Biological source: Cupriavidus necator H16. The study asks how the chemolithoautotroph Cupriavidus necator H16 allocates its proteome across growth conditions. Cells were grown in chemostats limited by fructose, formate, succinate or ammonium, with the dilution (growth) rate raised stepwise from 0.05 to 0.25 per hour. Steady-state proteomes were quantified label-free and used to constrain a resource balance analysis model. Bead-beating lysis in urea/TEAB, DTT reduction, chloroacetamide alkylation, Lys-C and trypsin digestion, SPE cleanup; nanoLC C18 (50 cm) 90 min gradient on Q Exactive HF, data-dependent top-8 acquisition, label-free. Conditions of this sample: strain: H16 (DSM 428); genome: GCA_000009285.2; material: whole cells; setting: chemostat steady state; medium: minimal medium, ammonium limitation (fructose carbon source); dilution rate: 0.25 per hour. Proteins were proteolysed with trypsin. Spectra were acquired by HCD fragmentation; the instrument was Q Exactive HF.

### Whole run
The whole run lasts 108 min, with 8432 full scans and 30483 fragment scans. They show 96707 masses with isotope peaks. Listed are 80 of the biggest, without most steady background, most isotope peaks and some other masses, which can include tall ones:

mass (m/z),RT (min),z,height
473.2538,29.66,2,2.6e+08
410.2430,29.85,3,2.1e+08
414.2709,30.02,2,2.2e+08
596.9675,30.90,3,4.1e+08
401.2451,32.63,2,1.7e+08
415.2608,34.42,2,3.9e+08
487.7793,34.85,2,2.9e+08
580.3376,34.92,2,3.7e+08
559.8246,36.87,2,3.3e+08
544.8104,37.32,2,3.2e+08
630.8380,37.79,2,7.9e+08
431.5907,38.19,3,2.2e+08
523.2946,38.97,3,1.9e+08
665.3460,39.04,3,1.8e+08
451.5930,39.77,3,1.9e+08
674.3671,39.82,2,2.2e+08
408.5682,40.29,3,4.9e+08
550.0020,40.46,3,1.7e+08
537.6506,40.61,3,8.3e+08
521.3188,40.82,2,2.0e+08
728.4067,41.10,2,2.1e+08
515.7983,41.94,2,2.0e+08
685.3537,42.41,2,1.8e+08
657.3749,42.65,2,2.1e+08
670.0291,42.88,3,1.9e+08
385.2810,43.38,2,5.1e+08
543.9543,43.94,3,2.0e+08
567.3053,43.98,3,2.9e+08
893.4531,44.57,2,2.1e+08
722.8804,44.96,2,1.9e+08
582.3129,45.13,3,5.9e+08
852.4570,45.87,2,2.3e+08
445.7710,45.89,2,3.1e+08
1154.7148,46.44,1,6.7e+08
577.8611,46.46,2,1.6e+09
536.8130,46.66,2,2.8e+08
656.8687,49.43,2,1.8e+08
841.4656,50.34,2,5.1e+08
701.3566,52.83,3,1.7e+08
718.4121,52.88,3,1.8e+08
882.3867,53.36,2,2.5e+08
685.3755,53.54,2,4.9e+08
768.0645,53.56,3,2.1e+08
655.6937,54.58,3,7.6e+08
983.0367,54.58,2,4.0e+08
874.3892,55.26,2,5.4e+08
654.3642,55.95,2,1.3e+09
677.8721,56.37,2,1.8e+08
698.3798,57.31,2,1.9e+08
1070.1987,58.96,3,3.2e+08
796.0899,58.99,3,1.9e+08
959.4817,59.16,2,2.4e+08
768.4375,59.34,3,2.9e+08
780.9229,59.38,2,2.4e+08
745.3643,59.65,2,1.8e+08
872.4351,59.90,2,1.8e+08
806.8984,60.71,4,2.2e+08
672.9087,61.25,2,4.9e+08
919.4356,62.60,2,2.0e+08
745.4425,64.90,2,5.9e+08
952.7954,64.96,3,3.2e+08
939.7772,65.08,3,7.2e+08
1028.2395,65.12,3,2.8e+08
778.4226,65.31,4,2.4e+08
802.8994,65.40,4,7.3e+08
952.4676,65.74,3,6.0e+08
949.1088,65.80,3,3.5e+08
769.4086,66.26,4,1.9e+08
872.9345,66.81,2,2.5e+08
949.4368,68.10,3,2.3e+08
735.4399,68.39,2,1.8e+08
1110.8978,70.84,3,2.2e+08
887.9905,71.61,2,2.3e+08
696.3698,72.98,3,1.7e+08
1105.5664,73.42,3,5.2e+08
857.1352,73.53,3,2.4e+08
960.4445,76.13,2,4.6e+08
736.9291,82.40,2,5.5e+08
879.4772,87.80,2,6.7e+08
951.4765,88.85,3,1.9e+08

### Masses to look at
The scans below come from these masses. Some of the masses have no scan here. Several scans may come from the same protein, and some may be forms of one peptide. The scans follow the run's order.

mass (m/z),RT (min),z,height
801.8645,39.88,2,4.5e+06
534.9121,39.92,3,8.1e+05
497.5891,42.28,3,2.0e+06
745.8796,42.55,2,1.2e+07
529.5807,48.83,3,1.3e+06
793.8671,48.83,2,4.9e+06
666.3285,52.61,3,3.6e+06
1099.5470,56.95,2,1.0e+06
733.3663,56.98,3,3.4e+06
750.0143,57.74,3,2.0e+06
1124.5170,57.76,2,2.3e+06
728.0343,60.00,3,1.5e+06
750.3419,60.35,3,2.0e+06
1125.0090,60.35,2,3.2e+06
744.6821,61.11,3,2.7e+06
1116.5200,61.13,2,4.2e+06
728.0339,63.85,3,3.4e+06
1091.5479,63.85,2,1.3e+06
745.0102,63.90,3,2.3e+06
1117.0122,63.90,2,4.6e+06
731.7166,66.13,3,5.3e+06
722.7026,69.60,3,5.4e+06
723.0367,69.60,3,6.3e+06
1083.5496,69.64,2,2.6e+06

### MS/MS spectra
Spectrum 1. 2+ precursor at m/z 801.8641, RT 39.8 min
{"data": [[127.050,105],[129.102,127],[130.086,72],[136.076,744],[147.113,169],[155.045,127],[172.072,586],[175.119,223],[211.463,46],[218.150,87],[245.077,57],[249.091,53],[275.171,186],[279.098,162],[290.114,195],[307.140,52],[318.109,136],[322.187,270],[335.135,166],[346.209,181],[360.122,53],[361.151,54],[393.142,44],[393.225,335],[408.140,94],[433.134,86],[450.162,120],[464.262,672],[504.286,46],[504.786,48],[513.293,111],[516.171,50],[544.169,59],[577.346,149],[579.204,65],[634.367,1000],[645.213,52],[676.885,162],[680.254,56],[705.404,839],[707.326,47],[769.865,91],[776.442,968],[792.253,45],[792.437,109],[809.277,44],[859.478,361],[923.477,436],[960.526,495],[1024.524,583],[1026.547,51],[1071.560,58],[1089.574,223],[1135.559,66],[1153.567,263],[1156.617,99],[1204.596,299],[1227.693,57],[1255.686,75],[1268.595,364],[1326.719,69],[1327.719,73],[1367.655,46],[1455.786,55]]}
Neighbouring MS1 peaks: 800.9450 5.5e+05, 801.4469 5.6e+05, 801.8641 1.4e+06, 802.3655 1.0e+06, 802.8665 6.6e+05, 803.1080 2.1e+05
Annotated peaks: 175.119 y(1); 322.187 y(2); 393.225 y(3); 464.262 y(4); 577.346 y(5); 634.367 y(6); 705.404 y(7); 776.442 y(8); 923.477 y(9); 1024.524 y(10); 1153.567 y(11); 1268.595 y(12); 172.072 b(2); 335.135 b(3); 450.162 b(4); 579.204 b(5); 680.254 b(6); 859.478 y(9)-CH4SO; 960.526 y(10)-CH4SO; 1089.574 y(11)-CH4SO; 1135.559 y(11)-H2O; 1204.596 y(12)-CH4SO; 1367.655 y(13)-CH4SO; 707.326 y(13)-H2O^2; 155.045 b(2)-NH3; 318.109 b(3)-NH3; 433.134 b(4)-NH3; 809.277 b(7)-H2O; 307.140 a(3); 769.865 p-CH4SO^2; 245.077 DE internal; 249.091 TM[Oxidation] internal; 279.098 YD internal; 393.142 NYD internal; 408.140 YDE internal; 136.076 immonium Y
Candidates:
1. GNYDETM[Oxidation]AAGIAAFR: 0.99
Probable co-eluting peptide: RLVEVNINSMVAGAK, charge 2, m/z 800.95; its peaks: 147.113 y(1); 218.150 y(2); 275.171 y(3); 346.209 y(4); 1156.617 b(10); 1255.686 b(11); 1326.719 b(12)

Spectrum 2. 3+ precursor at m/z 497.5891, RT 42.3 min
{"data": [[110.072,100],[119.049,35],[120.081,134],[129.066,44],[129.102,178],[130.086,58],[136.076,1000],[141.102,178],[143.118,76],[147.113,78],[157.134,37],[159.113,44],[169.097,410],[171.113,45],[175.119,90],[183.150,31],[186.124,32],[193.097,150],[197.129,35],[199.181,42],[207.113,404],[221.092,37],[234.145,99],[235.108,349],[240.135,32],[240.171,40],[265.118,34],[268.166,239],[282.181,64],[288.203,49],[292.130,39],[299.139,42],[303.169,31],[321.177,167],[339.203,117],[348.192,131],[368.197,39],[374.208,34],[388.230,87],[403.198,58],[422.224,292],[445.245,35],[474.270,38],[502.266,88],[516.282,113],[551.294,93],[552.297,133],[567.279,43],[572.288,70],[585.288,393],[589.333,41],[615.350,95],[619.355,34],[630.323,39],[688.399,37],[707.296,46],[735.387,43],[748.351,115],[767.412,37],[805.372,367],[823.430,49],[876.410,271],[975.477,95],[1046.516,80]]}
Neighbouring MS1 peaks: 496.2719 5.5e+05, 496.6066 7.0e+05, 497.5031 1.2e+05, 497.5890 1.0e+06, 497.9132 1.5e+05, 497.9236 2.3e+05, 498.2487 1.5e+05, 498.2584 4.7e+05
Annotated peaks: 147.113 y(1); 234.145 y(2); 321.177 y(3); 422.224 y(4); 585.288 y(5); 748.351 y(6); 805.372 y(7); 876.410 y(8); 975.477 y(9); 1046.516 y(10); 572.288 y(11)^2; 235.108 b(2); 348.192 b(3); 445.245 b(4); 516.282 b(5); 615.350 b(6); 129.102 y(1)-H2O; 130.086 y(1)-NH3; 303.169 y(3)-H2O; 567.279 y(5)-H2O; 207.113 a(2); 129.066 AG internal; 141.102 PA-CO internal; 143.118 AV-CO internal; 169.097 PA internal; 171.113 AV internal; 193.097 GY-CO internal; 221.092 GY internal; 265.118 YT internal; 268.166 PAV internal; 282.181 IPA internal; 292.130 AGY internal; 339.203 PAVA internal; 374.208 YIP internal; 136.076 immonium Y
Candidates:
1. AYIPAVAGYYTSSK: 0.99

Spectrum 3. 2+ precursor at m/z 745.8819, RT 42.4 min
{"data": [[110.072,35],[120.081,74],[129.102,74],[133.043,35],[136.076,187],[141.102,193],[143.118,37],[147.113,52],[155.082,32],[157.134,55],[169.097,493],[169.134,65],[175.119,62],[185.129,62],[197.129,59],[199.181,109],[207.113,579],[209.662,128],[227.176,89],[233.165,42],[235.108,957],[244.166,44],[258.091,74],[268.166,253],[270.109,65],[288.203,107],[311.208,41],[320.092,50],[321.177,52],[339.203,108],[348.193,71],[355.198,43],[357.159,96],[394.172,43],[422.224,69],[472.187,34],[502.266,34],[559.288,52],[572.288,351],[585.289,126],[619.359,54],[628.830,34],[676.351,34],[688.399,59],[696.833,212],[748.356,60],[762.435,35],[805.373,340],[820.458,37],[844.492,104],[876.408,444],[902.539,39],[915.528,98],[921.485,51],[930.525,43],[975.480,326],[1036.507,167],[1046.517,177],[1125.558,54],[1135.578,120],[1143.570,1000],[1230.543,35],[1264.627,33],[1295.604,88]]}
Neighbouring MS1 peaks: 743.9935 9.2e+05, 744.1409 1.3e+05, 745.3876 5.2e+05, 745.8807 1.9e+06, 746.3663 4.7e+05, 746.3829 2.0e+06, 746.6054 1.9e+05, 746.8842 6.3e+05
Same neutral mass as scan 2, in a different charge state and at about the same time. Recurring here: that scan's y(4), y(5), y(6), y(7), y(8), y(9), y(10) and y(11)^2.
Annotated peaks: 147.113 y(1); 321.177 y(3); 422.224 y(4); 585.289 y(5); 748.356 y(6); 805.373 y(7); 876.408 y(8); 975.480 y(9); 1046.517 y(10); 1143.570 y(11); 572.288 y(11)^2; 628.830 y(12)^2; 235.108 b(2); 348.193 b(3); 129.102 y(1)-H2O; 1125.558 y(11)-H2O; 207.113 a(2); 141.102 PA-CO internal; 169.097 PA internal; 268.166 PAV internal; 339.203 PAVA internal; 559.288 PAVAGY internal; 136.076 immonium Y
Candidates:
1. AYIPAVAGYYTSSK: 0.99
Probable co-eluting peptide: VPC[Carbamidomethyl]VDTSNPFISR, charge 2, m/z 746.37; its peaks: 175.119 y(1); 197.129 b(2); 357.159 b(3); 619.359 y(5); 921.485 y(8); 1036.507 y(9); 1135.578 y(10); 1295.604 y(11)

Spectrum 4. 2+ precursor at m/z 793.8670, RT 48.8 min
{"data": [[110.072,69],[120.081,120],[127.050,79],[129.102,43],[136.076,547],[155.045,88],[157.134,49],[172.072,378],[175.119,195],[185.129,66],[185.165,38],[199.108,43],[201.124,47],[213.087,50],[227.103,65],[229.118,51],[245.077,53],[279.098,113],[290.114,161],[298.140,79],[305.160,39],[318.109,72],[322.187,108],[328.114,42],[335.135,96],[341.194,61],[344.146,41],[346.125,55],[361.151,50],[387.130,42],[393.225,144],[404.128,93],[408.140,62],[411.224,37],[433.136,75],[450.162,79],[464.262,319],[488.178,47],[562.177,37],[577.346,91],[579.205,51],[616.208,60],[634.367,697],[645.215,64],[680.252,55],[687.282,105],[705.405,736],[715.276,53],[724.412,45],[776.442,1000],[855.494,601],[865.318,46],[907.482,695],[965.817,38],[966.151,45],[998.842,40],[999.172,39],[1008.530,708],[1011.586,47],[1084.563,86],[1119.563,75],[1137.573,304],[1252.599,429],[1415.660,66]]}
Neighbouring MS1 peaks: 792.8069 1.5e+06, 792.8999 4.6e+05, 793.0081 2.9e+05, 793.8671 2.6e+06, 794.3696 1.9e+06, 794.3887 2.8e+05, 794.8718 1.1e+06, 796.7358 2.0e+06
Relative to scan 1, the neutral mass is about 15.99 Da lighter. Recurring here: scan 1's y(1), y(2), y(3), y(4), y(5), y(6), y(7) and y(8). Moved by the same mass: scan 1's y(9) to 907.482, y(10) to 1008.530, y(11) to 1137.573, y(12) to 1252.599.
Annotated peaks: 175.119 y(1); 322.187 y(2); 393.225 y(3); 464.262 y(4); 577.346 y(5); 634.367 y(6); 705.405 y(7); 776.442 y(8); 907.482 y(9); 1008.530 y(10); 1137.573 y(11); 1252.599 y(12); 1415.660 y(13); 172.072 b(2); 335.135 b(3); 450.162 b(4); 579.205 b(5); 680.252 b(6); 305.160 y(2)-NH3; 1119.563 y(11)-H2O; 155.045 b(2)-NH3; 318.109 b(3)-NH3; 433.136 b(4)-NH3; 562.177 b(5)-NH3; 157.134 IA-CO internal; 185.129 IA internal; 245.077 DE internal; 279.098 YD internal; 328.114 DET-H2O internal; 346.125 DET internal; 408.140 YDE internal; 120.081 immonium F; 136.076 immonium Y
Candidates:
1. GNYDETMAAGIAAFR: 0.99

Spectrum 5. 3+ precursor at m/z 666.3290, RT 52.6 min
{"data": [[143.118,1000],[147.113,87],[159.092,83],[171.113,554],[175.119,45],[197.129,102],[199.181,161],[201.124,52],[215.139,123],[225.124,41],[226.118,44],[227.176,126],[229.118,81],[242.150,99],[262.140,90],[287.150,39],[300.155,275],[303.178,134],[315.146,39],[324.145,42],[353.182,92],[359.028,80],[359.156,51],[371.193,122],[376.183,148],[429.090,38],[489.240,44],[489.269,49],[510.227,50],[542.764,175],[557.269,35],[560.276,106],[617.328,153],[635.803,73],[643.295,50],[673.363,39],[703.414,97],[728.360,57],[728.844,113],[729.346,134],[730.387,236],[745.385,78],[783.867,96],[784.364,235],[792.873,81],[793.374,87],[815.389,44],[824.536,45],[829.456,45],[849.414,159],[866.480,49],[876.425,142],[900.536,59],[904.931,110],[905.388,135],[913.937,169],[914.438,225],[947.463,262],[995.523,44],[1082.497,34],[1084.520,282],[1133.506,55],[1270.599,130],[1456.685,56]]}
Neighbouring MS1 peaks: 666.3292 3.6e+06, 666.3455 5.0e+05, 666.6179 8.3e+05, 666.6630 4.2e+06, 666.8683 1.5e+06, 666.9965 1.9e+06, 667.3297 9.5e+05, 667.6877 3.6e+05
Annotated peaks: 147.113 y(1); 262.140 y(2); 376.183 y(3); 489.269 y(4); 617.328 y(6); 745.385 y(7); 876.425 y(8); 947.463 y(9); 1084.520 y(10); 542.764 y(10)^2; 1270.599 y(11); 635.803 y(11)^2; 1456.685 y(12); 728.844 y(12)^2; 792.873 y(13)^2; 849.414 y(14)^2; 913.937 y(15)^2; 171.113 b(2); 300.155 b(3); 359.156 y(3)-NH3; 728.360 y(7)-NH3; 783.867 y(13)-H2O^2; 784.364 y(13)-NH3^2; 904.931 y(15)-H2O^2; 143.118 a(2); 201.124 VE-CO internal; 229.118 VE internal; 242.150 IQ internal; 287.150 QW-CO internal; 315.146 QW internal; 324.145 WH internal; 353.182 EIQ-H2O internal; 371.193 EIQ internal; 510.227 WWH internal; 557.269 EIQW internal; 159.092 immonium W; 729.346 y(12)^2+i; 793.374 y(13)^2+i; 914.438 y(15)^2+i
Candidates:
1. AVEIQWWHAMQGALNDK: 0.99

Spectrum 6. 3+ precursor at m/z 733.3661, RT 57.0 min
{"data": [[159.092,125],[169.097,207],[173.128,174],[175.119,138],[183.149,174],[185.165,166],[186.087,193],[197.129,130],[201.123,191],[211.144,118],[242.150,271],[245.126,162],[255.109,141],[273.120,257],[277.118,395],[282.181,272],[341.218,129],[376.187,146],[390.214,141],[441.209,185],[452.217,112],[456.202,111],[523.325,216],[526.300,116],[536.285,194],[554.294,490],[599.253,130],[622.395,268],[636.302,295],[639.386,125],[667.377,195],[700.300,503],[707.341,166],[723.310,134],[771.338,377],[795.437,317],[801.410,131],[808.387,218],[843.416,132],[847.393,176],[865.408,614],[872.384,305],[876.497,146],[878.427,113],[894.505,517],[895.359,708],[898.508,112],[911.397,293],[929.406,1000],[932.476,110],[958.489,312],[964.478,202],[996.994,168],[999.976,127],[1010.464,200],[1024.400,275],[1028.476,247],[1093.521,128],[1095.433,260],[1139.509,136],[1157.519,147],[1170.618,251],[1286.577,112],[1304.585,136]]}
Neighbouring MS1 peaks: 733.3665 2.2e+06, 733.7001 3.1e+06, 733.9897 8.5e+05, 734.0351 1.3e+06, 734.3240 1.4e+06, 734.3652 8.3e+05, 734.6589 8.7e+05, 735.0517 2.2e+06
Annotated peaks: 452.217 y(4); 599.253 y(5); 700.300 y(6); 771.338 y(7); 872.384 y(8); 929.406 y(9); 1028.476 y(10); 1157.519 y(11); 1304.585 y(12); 186.087 b(3); 273.120 b(4); 441.209 b(6); 554.294 b(7); 667.377 b(8); 795.437 b(9); 894.505 b(10); 1170.618 b(12); 201.123 y(2)-NH3; 636.302 y(6)-CH4SO; 707.341 y(7)-CH4SO; 808.387 y(8)-CH4SO; 865.408 y(9)-CH4SO; 911.397 y(9)-H2O; 456.202 y(9)-H2O^2; 964.478 y(10)-CH4SO; 1010.464 y(10)-H2O; 1093.521 y(11)-CH4SO; 1139.509 y(11)-H2O; 1286.577 y(12)-H2O; 255.109 b(4)-H2O; 536.285 b(7)-H2O; 876.497 b(10)-H2O; 245.126 a(4); 526.300 a(7); 639.386 a(8); 169.097 PA internal; 242.150 LQ internal; 277.118 FE internal; 282.181 PAI internal; 341.218 LQV internal; 376.187 VFE internal; 523.325 PAILQ internal; 622.395 PAILQV internal
Candidates:
1. AGGSPAILQVFEVGTATM[Oxidation]M[Oxidation]SAK: 0.99

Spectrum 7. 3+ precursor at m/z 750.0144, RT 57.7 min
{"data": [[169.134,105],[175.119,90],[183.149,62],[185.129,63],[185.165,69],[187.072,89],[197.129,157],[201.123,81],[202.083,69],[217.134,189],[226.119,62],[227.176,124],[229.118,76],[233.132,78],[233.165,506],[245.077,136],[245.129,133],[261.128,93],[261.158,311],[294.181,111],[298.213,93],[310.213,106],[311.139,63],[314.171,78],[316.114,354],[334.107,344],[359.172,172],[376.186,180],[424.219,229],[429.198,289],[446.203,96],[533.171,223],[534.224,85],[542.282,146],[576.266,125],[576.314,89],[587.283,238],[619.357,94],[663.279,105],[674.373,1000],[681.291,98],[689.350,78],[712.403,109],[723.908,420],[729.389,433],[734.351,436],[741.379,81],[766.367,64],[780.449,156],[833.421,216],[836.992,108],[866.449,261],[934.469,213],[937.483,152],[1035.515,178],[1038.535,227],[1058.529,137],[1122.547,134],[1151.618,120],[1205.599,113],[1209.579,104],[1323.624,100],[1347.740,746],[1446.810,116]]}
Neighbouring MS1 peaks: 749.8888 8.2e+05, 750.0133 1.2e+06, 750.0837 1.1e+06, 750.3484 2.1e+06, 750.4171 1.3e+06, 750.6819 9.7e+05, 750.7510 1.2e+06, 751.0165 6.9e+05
Annotated peaks: 261.158 y(2); 424.219 y(3); 587.283 y(4); 734.351 y(5); 833.421 y(6); 934.469 y(7); 1035.515 y(8); 1122.547 y(9); 1209.579 y(10); 1323.624 y(11); 187.072 b(2); 334.107 b(3); 534.224 b(5); 681.291 b(6); 663.279 b(6)-H2O; 359.172 PFN internal; 446.203 PFNS internal
Candidates:
1. GEM[Oxidation]LSFPFNSSTTVFYYNK: 0.99
Probable co-eluting peptide: FLDEALIVPVLTAHPTEVQR, charge 3, m/z 750.08; its peaks: 175.119 y(1); 376.186 b(3); 576.266 b(5); 689.350 b(6); 729.389 y(6); 866.449 y(7); 937.483 y(8); 1038.535 y(9); 1151.618 y(10); 1347.740 y(12); 1446.810 y(13)

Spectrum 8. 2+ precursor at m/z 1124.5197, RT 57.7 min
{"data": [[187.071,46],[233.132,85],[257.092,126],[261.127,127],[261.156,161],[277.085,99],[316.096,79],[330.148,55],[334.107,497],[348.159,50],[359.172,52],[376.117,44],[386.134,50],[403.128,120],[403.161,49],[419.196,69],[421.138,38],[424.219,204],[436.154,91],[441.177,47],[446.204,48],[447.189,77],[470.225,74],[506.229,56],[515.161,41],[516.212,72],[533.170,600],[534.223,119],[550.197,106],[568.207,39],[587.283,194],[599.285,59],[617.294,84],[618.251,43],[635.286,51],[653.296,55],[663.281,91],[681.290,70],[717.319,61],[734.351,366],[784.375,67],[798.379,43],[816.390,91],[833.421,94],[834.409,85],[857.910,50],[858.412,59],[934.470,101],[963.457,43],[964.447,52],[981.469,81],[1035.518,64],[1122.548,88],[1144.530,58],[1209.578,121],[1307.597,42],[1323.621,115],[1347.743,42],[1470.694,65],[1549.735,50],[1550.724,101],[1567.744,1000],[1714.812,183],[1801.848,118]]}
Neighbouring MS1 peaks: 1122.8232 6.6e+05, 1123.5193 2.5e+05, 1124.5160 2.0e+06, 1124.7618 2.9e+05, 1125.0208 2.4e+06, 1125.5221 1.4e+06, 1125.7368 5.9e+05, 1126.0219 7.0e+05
The same neutral mass as scan 7, at another charge and at about the same time. Recurring here: scan 7's y(4), y(5), y(6), y(7), y(8), y(9), y(10) and y(11).
Annotated peaks: 261.156 y(2); 424.219 y(3); 587.283 y(4); 734.351 y(5); 833.421 y(6); 934.470 y(7); 1035.518 y(8); 1122.548 y(9); 1209.578 y(10); 1323.621 y(11); 1470.694 y(12); 1567.744 y(13); 784.375 y(13)^2; 1714.812 y(14); 857.910 y(14)^2; 1801.848 y(15); 187.071 b(2); 334.107 b(3); 447.189 b(4); 534.223 b(5); 681.290 b(6); 717.319 y(5)-NH3; 816.390 y(6)-NH3; 1549.735 y(13)-H2O; 1550.724 y(13)-NH3; 316.096 b(3)-H2O; 470.225 b(5)-CH4SO; 516.212 b(5)-H2O; 617.294 b(6)-CH4SO; 663.281 b(6)-H2O; 419.196 a(4); 506.229 a(5); 653.296 a(6); 233.132 M[Oxidation]L-CO internal; 261.127 M[Oxidation]L internal; 277.085 EM[Oxidation] internal; 330.148 M[Oxidation]LS-H2O internal; 348.159 M[Oxidation]LS internal; 359.172 PFN internal; 441.177 YYN internal; 446.204 PFNS internal; 858.412 y(14)^2+i
Candidates:
1. GEM[Oxidation]LSFPFNSSTTVFYYNK: 0.99

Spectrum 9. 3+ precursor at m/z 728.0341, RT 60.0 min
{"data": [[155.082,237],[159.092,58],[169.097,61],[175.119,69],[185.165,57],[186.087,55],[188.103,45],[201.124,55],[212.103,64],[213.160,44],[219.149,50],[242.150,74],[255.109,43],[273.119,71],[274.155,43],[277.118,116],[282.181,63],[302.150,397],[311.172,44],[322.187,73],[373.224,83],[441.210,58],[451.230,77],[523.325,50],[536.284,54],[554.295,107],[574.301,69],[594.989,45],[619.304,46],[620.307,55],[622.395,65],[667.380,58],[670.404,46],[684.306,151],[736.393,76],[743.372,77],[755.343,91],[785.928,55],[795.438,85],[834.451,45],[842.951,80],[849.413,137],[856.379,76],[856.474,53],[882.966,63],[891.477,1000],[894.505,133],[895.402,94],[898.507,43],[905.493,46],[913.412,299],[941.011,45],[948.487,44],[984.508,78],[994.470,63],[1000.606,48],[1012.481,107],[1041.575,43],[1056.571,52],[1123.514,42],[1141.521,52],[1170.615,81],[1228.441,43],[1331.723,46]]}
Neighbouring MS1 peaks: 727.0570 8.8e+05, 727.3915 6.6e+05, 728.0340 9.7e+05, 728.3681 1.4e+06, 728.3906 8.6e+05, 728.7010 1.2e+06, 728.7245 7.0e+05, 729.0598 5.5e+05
Compared with scan 6, this peptide measures about 16.00 Da lighter. Recurring here: scan 6's b(3), b(4), b(6), b(7), b(8), b(9), b(10) and b(12). Moved by the same mass: that scan's y(6) to 684.306, y(7) to 755.343, y(9) to 913.412, y(10) to 1012.481, y(11) to 1141.521.
Annotated peaks: 684.306 y(6); 755.343 y(7); 913.412 y(9); 1012.481 y(10); 1141.521 y(11); 186.087 b(3); 273.119 b(4); 441.210 b(6); 554.295 b(7); 667.380 b(8); 795.438 b(9); 894.505 b(10); 1041.575 b(11); 1170.615 b(12); 201.124 y(2)-NH3; 620.307 y(6)-CH4SO; 849.413 y(9)-CH4SO; 895.402 y(9)-H2O; 948.487 y(10)-CH4SO; 994.470 y(10)-H2O; 1123.514 y(11)-H2O; 255.109 b(4)-H2O; 536.284 b(7)-H2O; 282.181 PAI internal; 523.325 PAILQ internal; 622.395 PAILQV internal
Candidates:
1. AGGSPAILQVFEVGTATM[Oxidation]MSAK: 0.50
2. AGGSPAILQVFEVGTATMM[Oxidation]SAK: 0.45

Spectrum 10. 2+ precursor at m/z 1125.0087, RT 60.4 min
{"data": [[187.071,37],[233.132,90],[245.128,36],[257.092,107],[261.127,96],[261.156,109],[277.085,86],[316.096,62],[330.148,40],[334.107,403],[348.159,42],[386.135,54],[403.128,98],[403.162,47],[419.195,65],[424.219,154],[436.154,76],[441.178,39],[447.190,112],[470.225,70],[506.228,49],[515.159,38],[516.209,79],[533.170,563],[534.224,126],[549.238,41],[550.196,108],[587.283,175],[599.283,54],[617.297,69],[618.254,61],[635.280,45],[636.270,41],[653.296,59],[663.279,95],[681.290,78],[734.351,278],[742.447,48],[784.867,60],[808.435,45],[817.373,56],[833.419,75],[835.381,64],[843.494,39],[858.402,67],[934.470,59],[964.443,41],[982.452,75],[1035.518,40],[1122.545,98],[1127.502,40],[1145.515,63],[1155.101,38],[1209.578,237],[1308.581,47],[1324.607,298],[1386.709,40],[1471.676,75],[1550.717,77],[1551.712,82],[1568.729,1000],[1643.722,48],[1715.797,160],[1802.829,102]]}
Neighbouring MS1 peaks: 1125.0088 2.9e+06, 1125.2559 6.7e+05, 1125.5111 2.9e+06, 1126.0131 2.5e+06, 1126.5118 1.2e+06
Compared with scan 8, the neutral mass is about 0.98 Da heavier. Recurring here: that scan's y(3), y(4), y(5), y(6), y(7), y(8), y(9) and y(10). Moved by the same mass, divided by the ion's charge: scan 8's y(11) to 1324.607, y(12) to 1471.676, y(13) to 1568.729, y(13)^2 to 784.867, y(14) to 1715.797.
Annotated peaks: 261.156 y(2); 424.219 y(3); 587.283 y(4); 734.351 y(5); 833.419 y(6); 934.470 y(7); 1035.518 y(8); 1122.545 y(9); 1209.578 y(10); 1324.607 y(11); 1471.676 y(12); 1568.729 y(13); 784.867 y(13)^2; 1715.797 y(14); 858.402 y(14)^2; 1802.829 y(15); 187.071 b(2); 334.107 b(3); 447.190 b(4); 534.224 b(5); 681.290 b(6); 1550.717 y(13)-H2O; 1551.712 y(13)-NH3; 316.096 b(3)-H2O; 470.225 b(5)-CH4SO; 516.209 b(5)-H2O; 617.297 b(6)-CH4SO; 663.279 b(6)-H2O; 419.195 a(4); 506.228 a(5); 653.296 a(6); 233.132 M[Oxidation]L-CO internal; 245.128 FP internal; 261.127 M[Oxidation]L internal; 277.085 EM[Oxidation] internal; 330.148 M[Oxidation]LS-H2O internal; 348.159 M[Oxidation]LS internal; 441.178 YYN internal
Candidates:
1. GEM[Oxidation]LSFPFN[Deamidated]SSTTVFYYNK: 0.99

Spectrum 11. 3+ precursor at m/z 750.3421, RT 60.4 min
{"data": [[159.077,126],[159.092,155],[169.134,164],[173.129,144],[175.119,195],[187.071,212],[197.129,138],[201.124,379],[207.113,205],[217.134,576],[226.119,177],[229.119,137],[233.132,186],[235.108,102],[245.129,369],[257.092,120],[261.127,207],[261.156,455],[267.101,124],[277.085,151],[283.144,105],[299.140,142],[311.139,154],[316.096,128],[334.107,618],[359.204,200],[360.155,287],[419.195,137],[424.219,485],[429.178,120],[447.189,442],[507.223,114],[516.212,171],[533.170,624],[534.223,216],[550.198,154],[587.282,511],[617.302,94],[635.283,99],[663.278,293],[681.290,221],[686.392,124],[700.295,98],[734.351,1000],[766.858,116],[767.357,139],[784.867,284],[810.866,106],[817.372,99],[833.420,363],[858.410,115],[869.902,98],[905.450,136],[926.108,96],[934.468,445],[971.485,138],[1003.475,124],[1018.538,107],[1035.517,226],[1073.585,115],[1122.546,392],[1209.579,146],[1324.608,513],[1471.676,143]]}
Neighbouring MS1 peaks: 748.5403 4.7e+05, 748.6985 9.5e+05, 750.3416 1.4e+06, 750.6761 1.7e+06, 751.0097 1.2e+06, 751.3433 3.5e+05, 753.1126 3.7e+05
The same neutral mass as scan 10, in a different charge state and at about the same time. Shared peaks include scan 10's y(7), y(8), y(9), y(10), y(11), y(12), y(13)^2 and y(14)^2.
Annotated peaks: 261.156 y(2); 424.219 y(3); 587.282 y(4); 734.351 y(5); 833.420 y(6); 934.468 y(7); 1035.517 y(8); 1122.546 y(9); 1209.579 y(10); 1324.608 y(11); 1471.676 y(12); 784.867 y(13)^2; 858.410 y(14)^2; 187.071 b(2); 334.107 b(3); 447.189 b(4); 534.223 b(5); 681.290 b(6); 316.096 b(3)-H2O; 429.178 b(4)-H2O; 516.212 b(5)-H2O; 663.278 b(6)-H2O; 159.077 a(2); 419.195 a(4); 173.129 LS-CO internal; 201.124 LS internal; 207.113 SF-CO internal; 217.134 FP-CO internal; 233.132 M[Oxidation]L-CO internal; 235.108 SF internal; 245.129 FP internal; 261.127 M[Oxidation]L internal; 277.085 EM[Oxidation] internal; 283.144 FY-CO internal; 311.139 FY internal; 360.155 PFN[Deamidated] internal; 507.223 FPFN[Deamidated] internal
Candidates:
1. GEM[Oxidation]LSFPFN[Deamidated]SSTTVFYYNK: 0.99

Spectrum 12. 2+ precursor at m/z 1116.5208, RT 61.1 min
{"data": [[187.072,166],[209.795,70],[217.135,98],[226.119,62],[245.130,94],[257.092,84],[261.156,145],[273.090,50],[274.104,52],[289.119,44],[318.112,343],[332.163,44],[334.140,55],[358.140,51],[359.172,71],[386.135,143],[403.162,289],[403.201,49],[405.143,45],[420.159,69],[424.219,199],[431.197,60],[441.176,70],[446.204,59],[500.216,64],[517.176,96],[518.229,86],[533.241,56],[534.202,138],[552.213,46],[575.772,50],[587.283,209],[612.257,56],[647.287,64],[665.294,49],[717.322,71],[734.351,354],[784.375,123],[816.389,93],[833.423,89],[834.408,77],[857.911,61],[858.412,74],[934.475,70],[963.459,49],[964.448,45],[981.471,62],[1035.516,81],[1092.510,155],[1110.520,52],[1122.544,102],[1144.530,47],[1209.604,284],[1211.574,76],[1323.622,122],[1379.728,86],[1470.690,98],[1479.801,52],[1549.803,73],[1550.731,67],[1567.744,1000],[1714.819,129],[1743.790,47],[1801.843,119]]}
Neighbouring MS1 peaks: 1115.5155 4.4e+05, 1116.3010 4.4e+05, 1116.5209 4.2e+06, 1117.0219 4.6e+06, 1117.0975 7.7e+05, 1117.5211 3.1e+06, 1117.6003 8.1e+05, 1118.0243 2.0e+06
Relative to scan 7, this peptide measures about 15.99 Da lighter. Shared peaks include that scan's y(3), y(4), y(5), y(6), y(7), y(8), y(9) and y(11). Shifted by that mass: scan 7's b(3) to 318.112, b(5) to 518.229, b(6) to 665.294.
Annotated peaks: 261.156 y(2); 424.219 y(3); 587.283 y(4); 734.351 y(5); 833.423 y(6); 934.475 y(7); 1035.516 y(8); 1122.544 y(9); 1323.622 y(11); 1470.690 y(12); 1567.744 y(13); 784.375 y(13)^2; 1714.819 y(14); 857.911 y(14)^2; 1801.843 y(15); 187.072 b(2); 318.112 b(3); 431.197 b(4); 518.229 b(5); 665.294 b(6); 717.322 y(5)-NH3; 816.389 y(6)-NH3; 1550.731 y(13)-NH3; 500.216 b(5)-H2O; 647.287 b(6)-H2O; 403.201 a(4); 217.135 ML-CO internal; 245.130 ML internal; 332.163 MLS internal; 359.172 PFN internal; 441.176 YYN internal; 446.204 PFNS internal; 858.412 y(14)^2+i
Candidates:
1. GEMLSFPFNSSTTVFYYNK: 0.99

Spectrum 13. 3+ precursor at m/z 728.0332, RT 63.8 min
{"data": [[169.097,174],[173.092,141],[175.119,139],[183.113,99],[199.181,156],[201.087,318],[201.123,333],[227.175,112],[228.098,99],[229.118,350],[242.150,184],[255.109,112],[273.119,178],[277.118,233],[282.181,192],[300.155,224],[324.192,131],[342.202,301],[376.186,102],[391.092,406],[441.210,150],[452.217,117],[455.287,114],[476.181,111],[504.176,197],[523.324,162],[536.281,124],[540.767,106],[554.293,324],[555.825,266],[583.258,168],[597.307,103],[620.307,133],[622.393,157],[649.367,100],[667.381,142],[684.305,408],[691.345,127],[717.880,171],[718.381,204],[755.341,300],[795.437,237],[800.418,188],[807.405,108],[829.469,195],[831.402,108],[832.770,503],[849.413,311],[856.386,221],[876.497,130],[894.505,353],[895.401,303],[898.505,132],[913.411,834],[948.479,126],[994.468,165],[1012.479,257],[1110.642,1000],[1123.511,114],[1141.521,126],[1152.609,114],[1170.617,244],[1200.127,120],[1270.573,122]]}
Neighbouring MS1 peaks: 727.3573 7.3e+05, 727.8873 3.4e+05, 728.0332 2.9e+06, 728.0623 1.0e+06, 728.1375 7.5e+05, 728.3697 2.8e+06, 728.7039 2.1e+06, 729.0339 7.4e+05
Compared with scan 6, this peptide measures about 16.00 Da lighter. Shared peaks include scan 6's b(4), b(6), b(7), b(8), b(9), b(10), b(12) and y(4). Shifted by that mass: scan 6's y(5) to 583.258, y(6) to 684.305, y(7) to 755.341, y(8) to 856.386, y(9) to 913.411.
Annotated peaks: 452.217 y(4); 583.258 y(5); 684.305 y(6); 755.341 y(7); 856.386 y(8); 913.411 y(9); 1012.479 y(10); 1141.521 y(11); 273.119 b(4); 441.210 b(6); 554.293 b(7); 667.381 b(8); 795.437 b(9); 894.505 b(10); 1170.617 b(12); 201.123 y(2)-NH3; 620.307 y(6)-CH4SO; 691.345 y(7)-CH4SO; 849.413 y(9)-CH4SO; 895.401 y(9)-H2O; 948.479 y(10)-CH4SO; 994.468 y(10)-H2O; 1123.511 y(11)-H2O; 1270.573 y(12)-H2O; 255.109 b(4)-H2O; 536.281 b(7)-H2O; 649.367 b(8)-H2O; 876.497 b(10)-H2O; 1152.609 b(12)-H2O; 169.097 PA internal; 173.092 TA internal; 199.181 IL-CO internal; 227.175 IL internal; 229.118 EV internal; 242.150 LQ internal; 277.118 FE internal; 282.181 PAI internal; 376.186 VFE internal; 523.324 PAILQ internal; 622.393 PAILQV internal
Candidates:
1. AGGSPAILQVFEVGTATMM[Oxidation]SAK: 0.95

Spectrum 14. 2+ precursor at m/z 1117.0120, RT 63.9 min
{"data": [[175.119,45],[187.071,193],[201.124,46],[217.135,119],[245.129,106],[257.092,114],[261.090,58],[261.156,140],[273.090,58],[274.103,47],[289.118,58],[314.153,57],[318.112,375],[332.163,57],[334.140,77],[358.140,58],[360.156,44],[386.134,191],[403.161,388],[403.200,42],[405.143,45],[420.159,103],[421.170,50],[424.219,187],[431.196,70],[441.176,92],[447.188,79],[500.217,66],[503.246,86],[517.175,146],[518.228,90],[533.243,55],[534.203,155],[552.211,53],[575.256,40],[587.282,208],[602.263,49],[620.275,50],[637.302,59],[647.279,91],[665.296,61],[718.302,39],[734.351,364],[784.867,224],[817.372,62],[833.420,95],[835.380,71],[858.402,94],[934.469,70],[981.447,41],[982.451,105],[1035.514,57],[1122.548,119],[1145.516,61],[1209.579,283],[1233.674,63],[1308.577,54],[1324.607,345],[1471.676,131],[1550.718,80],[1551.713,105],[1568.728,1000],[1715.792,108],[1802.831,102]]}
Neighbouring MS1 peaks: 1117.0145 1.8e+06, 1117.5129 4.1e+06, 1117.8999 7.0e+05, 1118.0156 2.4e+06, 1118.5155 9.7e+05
Compared with scan 12, the neutral mass is about 0.98 Da heavier. Recurring here: scan 12's y(2), y(3), y(4), y(5), y(6), y(7), y(8) and y(9). Moved by the same mass, divided by the ion's charge: scan 12's y(11) to 1324.607, y(12) to 1471.676, y(13) to 1568.728, y(13)^2 to 784.867, y(14) to 1715.792.
Annotated peaks: 261.156 y(2); 424.219 y(3); 587.282 y(4); 734.351 y(5); 833.420 y(6); 934.469 y(7); 1035.514 y(8); 1122.548 y(9); 1209.579 y(10); 1324.607 y(11); 1471.676 y(12); 1568.728 y(13); 784.867 y(13)^2; 1715.792 y(14); 858.402 y(14)^2; 1802.831 y(15); 187.071 b(2); 318.112 b(3); 431.196 b(4); 518.228 b(5); 665.296 b(6); 1550.718 y(13)-H2O; 1551.713 y(13)-NH3; 500.217 b(5)-H2O; 647.279 b(6)-H2O; 403.200 a(4); 637.302 a(6); 201.124 LS internal; 245.129 ML internal; 261.090 EM internal; 314.153 MLS-H2O internal; 332.163 MLS internal; 360.156 PFN[Deamidated] internal; 441.176 YYN internal; 447.188 PFN[Deamidated]S internal
Candidates:
1. GEMLSFPFN[Deamidated]SSTTVFYYNK: 0.99

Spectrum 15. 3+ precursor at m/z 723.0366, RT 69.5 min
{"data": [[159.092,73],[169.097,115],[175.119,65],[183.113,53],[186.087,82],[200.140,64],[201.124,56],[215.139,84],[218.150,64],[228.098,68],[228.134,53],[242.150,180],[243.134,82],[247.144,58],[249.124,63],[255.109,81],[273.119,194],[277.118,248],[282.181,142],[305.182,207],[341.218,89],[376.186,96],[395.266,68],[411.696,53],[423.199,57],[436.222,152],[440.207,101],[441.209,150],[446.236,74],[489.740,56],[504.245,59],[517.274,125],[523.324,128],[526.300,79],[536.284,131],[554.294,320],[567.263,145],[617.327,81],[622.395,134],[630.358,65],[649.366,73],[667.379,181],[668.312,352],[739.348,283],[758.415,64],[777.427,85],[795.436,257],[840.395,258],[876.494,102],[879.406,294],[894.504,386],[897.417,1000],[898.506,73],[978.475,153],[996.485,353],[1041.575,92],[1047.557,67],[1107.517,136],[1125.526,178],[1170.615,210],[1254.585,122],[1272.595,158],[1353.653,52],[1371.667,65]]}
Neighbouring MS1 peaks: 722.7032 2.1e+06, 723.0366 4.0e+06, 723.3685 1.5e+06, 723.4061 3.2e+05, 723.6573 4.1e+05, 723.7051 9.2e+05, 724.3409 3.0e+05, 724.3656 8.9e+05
Annotated peaks: 218.150 y(2); 305.182 y(3); 436.222 y(4); 567.263 y(5); 668.312 y(6); 739.348 y(7); 840.395 y(8); 897.417 y(9); 996.485 y(10); 1125.526 y(11); 1272.595 y(12); 1371.667 y(13); 186.087 b(3); 273.119 b(4); 441.209 b(6); 554.294 b(7); 667.379 b(8); 795.436 b(9); 894.504 b(10); 1041.575 b(11); 1170.615 b(12); 200.140 y(2)-H2O; 201.124 y(2)-NH3; 411.696 y(8)-H2O^2; 879.406 y(9)-H2O; 440.207 y(9)-H2O^2; 978.475 y(10)-H2O; 489.740 y(10)-H2O^2; 1107.517 y(11)-H2O; 1254.585 y(12)-H2O; 1353.653 y(13)-H2O; 255.109 b(4)-H2O; 423.199 b(6)-H2O; 536.284 b(7)-H2O; 649.366 b(8)-H2O; 777.427 b(9)-H2O; 876.494 b(10)-H2O; 526.300 a(7); 169.097 PA internal; 228.134 QV internal; 242.150 LQ internal; 247.144 VF internal; 249.124 FE-CO internal; 277.118 FE internal; 282.181 PAI internal; 341.218 LQV internal; 376.186 VFE internal; 395.266 PAIL internal; 504.245 QVFE internal; 523.324 PAILQ internal; 622.395 PAILQV internal
Candidates:
1. AGGSPAILQVFEVGTATMMSAK at M+1: 0.99

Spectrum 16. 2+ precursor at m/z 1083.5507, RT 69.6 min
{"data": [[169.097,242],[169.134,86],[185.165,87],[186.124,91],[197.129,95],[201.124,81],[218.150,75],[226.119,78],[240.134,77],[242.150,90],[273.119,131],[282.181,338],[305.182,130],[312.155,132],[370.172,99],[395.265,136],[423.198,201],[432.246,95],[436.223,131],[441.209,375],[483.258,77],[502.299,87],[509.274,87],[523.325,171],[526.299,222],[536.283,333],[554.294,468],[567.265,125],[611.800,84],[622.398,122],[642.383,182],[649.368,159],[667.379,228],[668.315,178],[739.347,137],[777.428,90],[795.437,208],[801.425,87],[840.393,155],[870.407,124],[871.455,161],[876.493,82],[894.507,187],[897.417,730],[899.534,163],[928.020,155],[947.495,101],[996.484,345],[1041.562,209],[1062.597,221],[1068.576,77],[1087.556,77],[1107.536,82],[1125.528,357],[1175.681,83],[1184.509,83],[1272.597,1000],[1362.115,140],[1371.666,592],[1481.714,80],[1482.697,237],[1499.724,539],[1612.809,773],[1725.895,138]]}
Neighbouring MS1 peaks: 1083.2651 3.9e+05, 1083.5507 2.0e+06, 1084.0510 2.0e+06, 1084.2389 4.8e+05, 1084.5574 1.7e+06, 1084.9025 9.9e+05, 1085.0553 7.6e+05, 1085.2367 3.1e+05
Compared with scan 13, this peptide measures about 15.99 Da lighter. Shared peaks include that scan's b(4), b(6), b(7), b(8), b(9) and b(10). Shifted by that mass: that scan's y(4) to 436.223, y(5) to 567.265, y(6) to 668.315, y(7) to 739.347, y(8) to 840.393.
Annotated peaks: 218.150 y(2); 305.182 y(3); 436.223 y(4); 567.265 y(5); 668.315 y(6); 739.347 y(7); 840.393 y(8); 897.417 y(9); 996.484 y(10); 1125.528 y(11); 1272.597 y(12); 1371.666 y(13); 1499.724 y(14); 1612.809 y(15); 1725.895 y(16); 947.495 y(18)^2; 273.119 b(4); 370.172 b(5); 441.209 b(6); 554.294 b(7); 667.379 b(8); 795.437 b(9); 894.507 b(10); 201.124 y(2)-NH3; 1481.714 y(14)-H2O; 1482.697 y(14)-NH3; 423.198 b(6)-H2O; 536.283 b(7)-H2O; 649.368 b(8)-H2O; 777.428 b(9)-H2O; 876.493 b(10)-H2O; 526.299 a(7); 169.097 PA internal; 242.150 LQ internal; 282.181 PAI internal; 395.265 PAIL internal; 523.325 PAILQ internal
Candidates:
1. AGGSPAILQVFEVGTATMMSAK: 0.99

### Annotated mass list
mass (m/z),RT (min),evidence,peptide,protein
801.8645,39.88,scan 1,GNYDETM[Oxidation]AAGIAAFR,ugpB
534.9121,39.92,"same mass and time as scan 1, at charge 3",GNYDETM[Oxidation]AAGIAAFR,ugpB
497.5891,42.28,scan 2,AYIPAVAGYYTSSK,ugpB
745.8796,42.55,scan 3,AYIPAVAGYYTSSK,ugpB
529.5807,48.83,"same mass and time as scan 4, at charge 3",GNYDETMAAGIAAFR,ugpB
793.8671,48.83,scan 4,GNYDETMAAGIAAFR,ugpB
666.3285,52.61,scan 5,AVEIQWWHAMQGALNDK,ugpB
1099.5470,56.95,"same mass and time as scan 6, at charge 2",AGGSPAILQVFEVGTATM[Oxidation]M[Oxidation]SAK,ugpB
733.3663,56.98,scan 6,AGGSPAILQVFEVGTATM[Oxidation]M[Oxidation]SAK,ugpB
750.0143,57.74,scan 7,GEM[Oxidation]LSFPFNSSTTVFYYNK,ugpB
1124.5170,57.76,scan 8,GEM[Oxidation]LSFPFNSSTTVFYYNK,ugpB
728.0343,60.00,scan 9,AGGSPAILQVFEVGTATM[Oxidation]MSAK (site uncertain),ugpB
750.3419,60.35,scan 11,GEM[Oxidation]LSFPFN[Deamidated]SSTTVFYYNK,ugpB
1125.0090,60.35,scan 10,GEM[Oxidation]LSFPFN[Deamidated]SSTTVFYYNK,ugpB
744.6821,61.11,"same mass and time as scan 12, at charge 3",GEMLSFPFNSSTTVFYYNK,ugpB
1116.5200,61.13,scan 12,GEMLSFPFNSSTTVFYYNK,ugpB
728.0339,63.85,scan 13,AGGSPAILQVFEVGTATMM[Oxidation]SAK,ugpB
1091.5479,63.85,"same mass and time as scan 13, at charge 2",AGGSPAILQVFEVGTATMM[Oxidation]SAK,ugpB
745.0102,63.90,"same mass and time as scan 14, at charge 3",GEMLSFPFN[Deamidated]SSTTVFYYNK,ugpB
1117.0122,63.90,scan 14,GEMLSFPFN[Deamidated]SSTTVFYYNK,ugpB
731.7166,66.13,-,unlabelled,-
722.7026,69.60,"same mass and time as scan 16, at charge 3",AGGSPAILQVFEVGTATMMSAK,ugpB
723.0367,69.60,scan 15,AGGSPAILQVFEVGTATMMSAK at M+1,ugpB
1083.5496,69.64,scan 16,AGGSPAILQVFEVGTATMMSAK,ugpB

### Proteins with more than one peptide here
- Scans 1, 2, 3, 4, 5, 6, 7, 8, 9, 10, 11, 12, 13, 14, 15 and 16: 5 peptides of sn-glycerol-3-phosphate-binding periplasmic protein UgpB (ugpB, Q0K995). These scans cover residues 25-41, 64-100 and 121-153 of its 438 residues.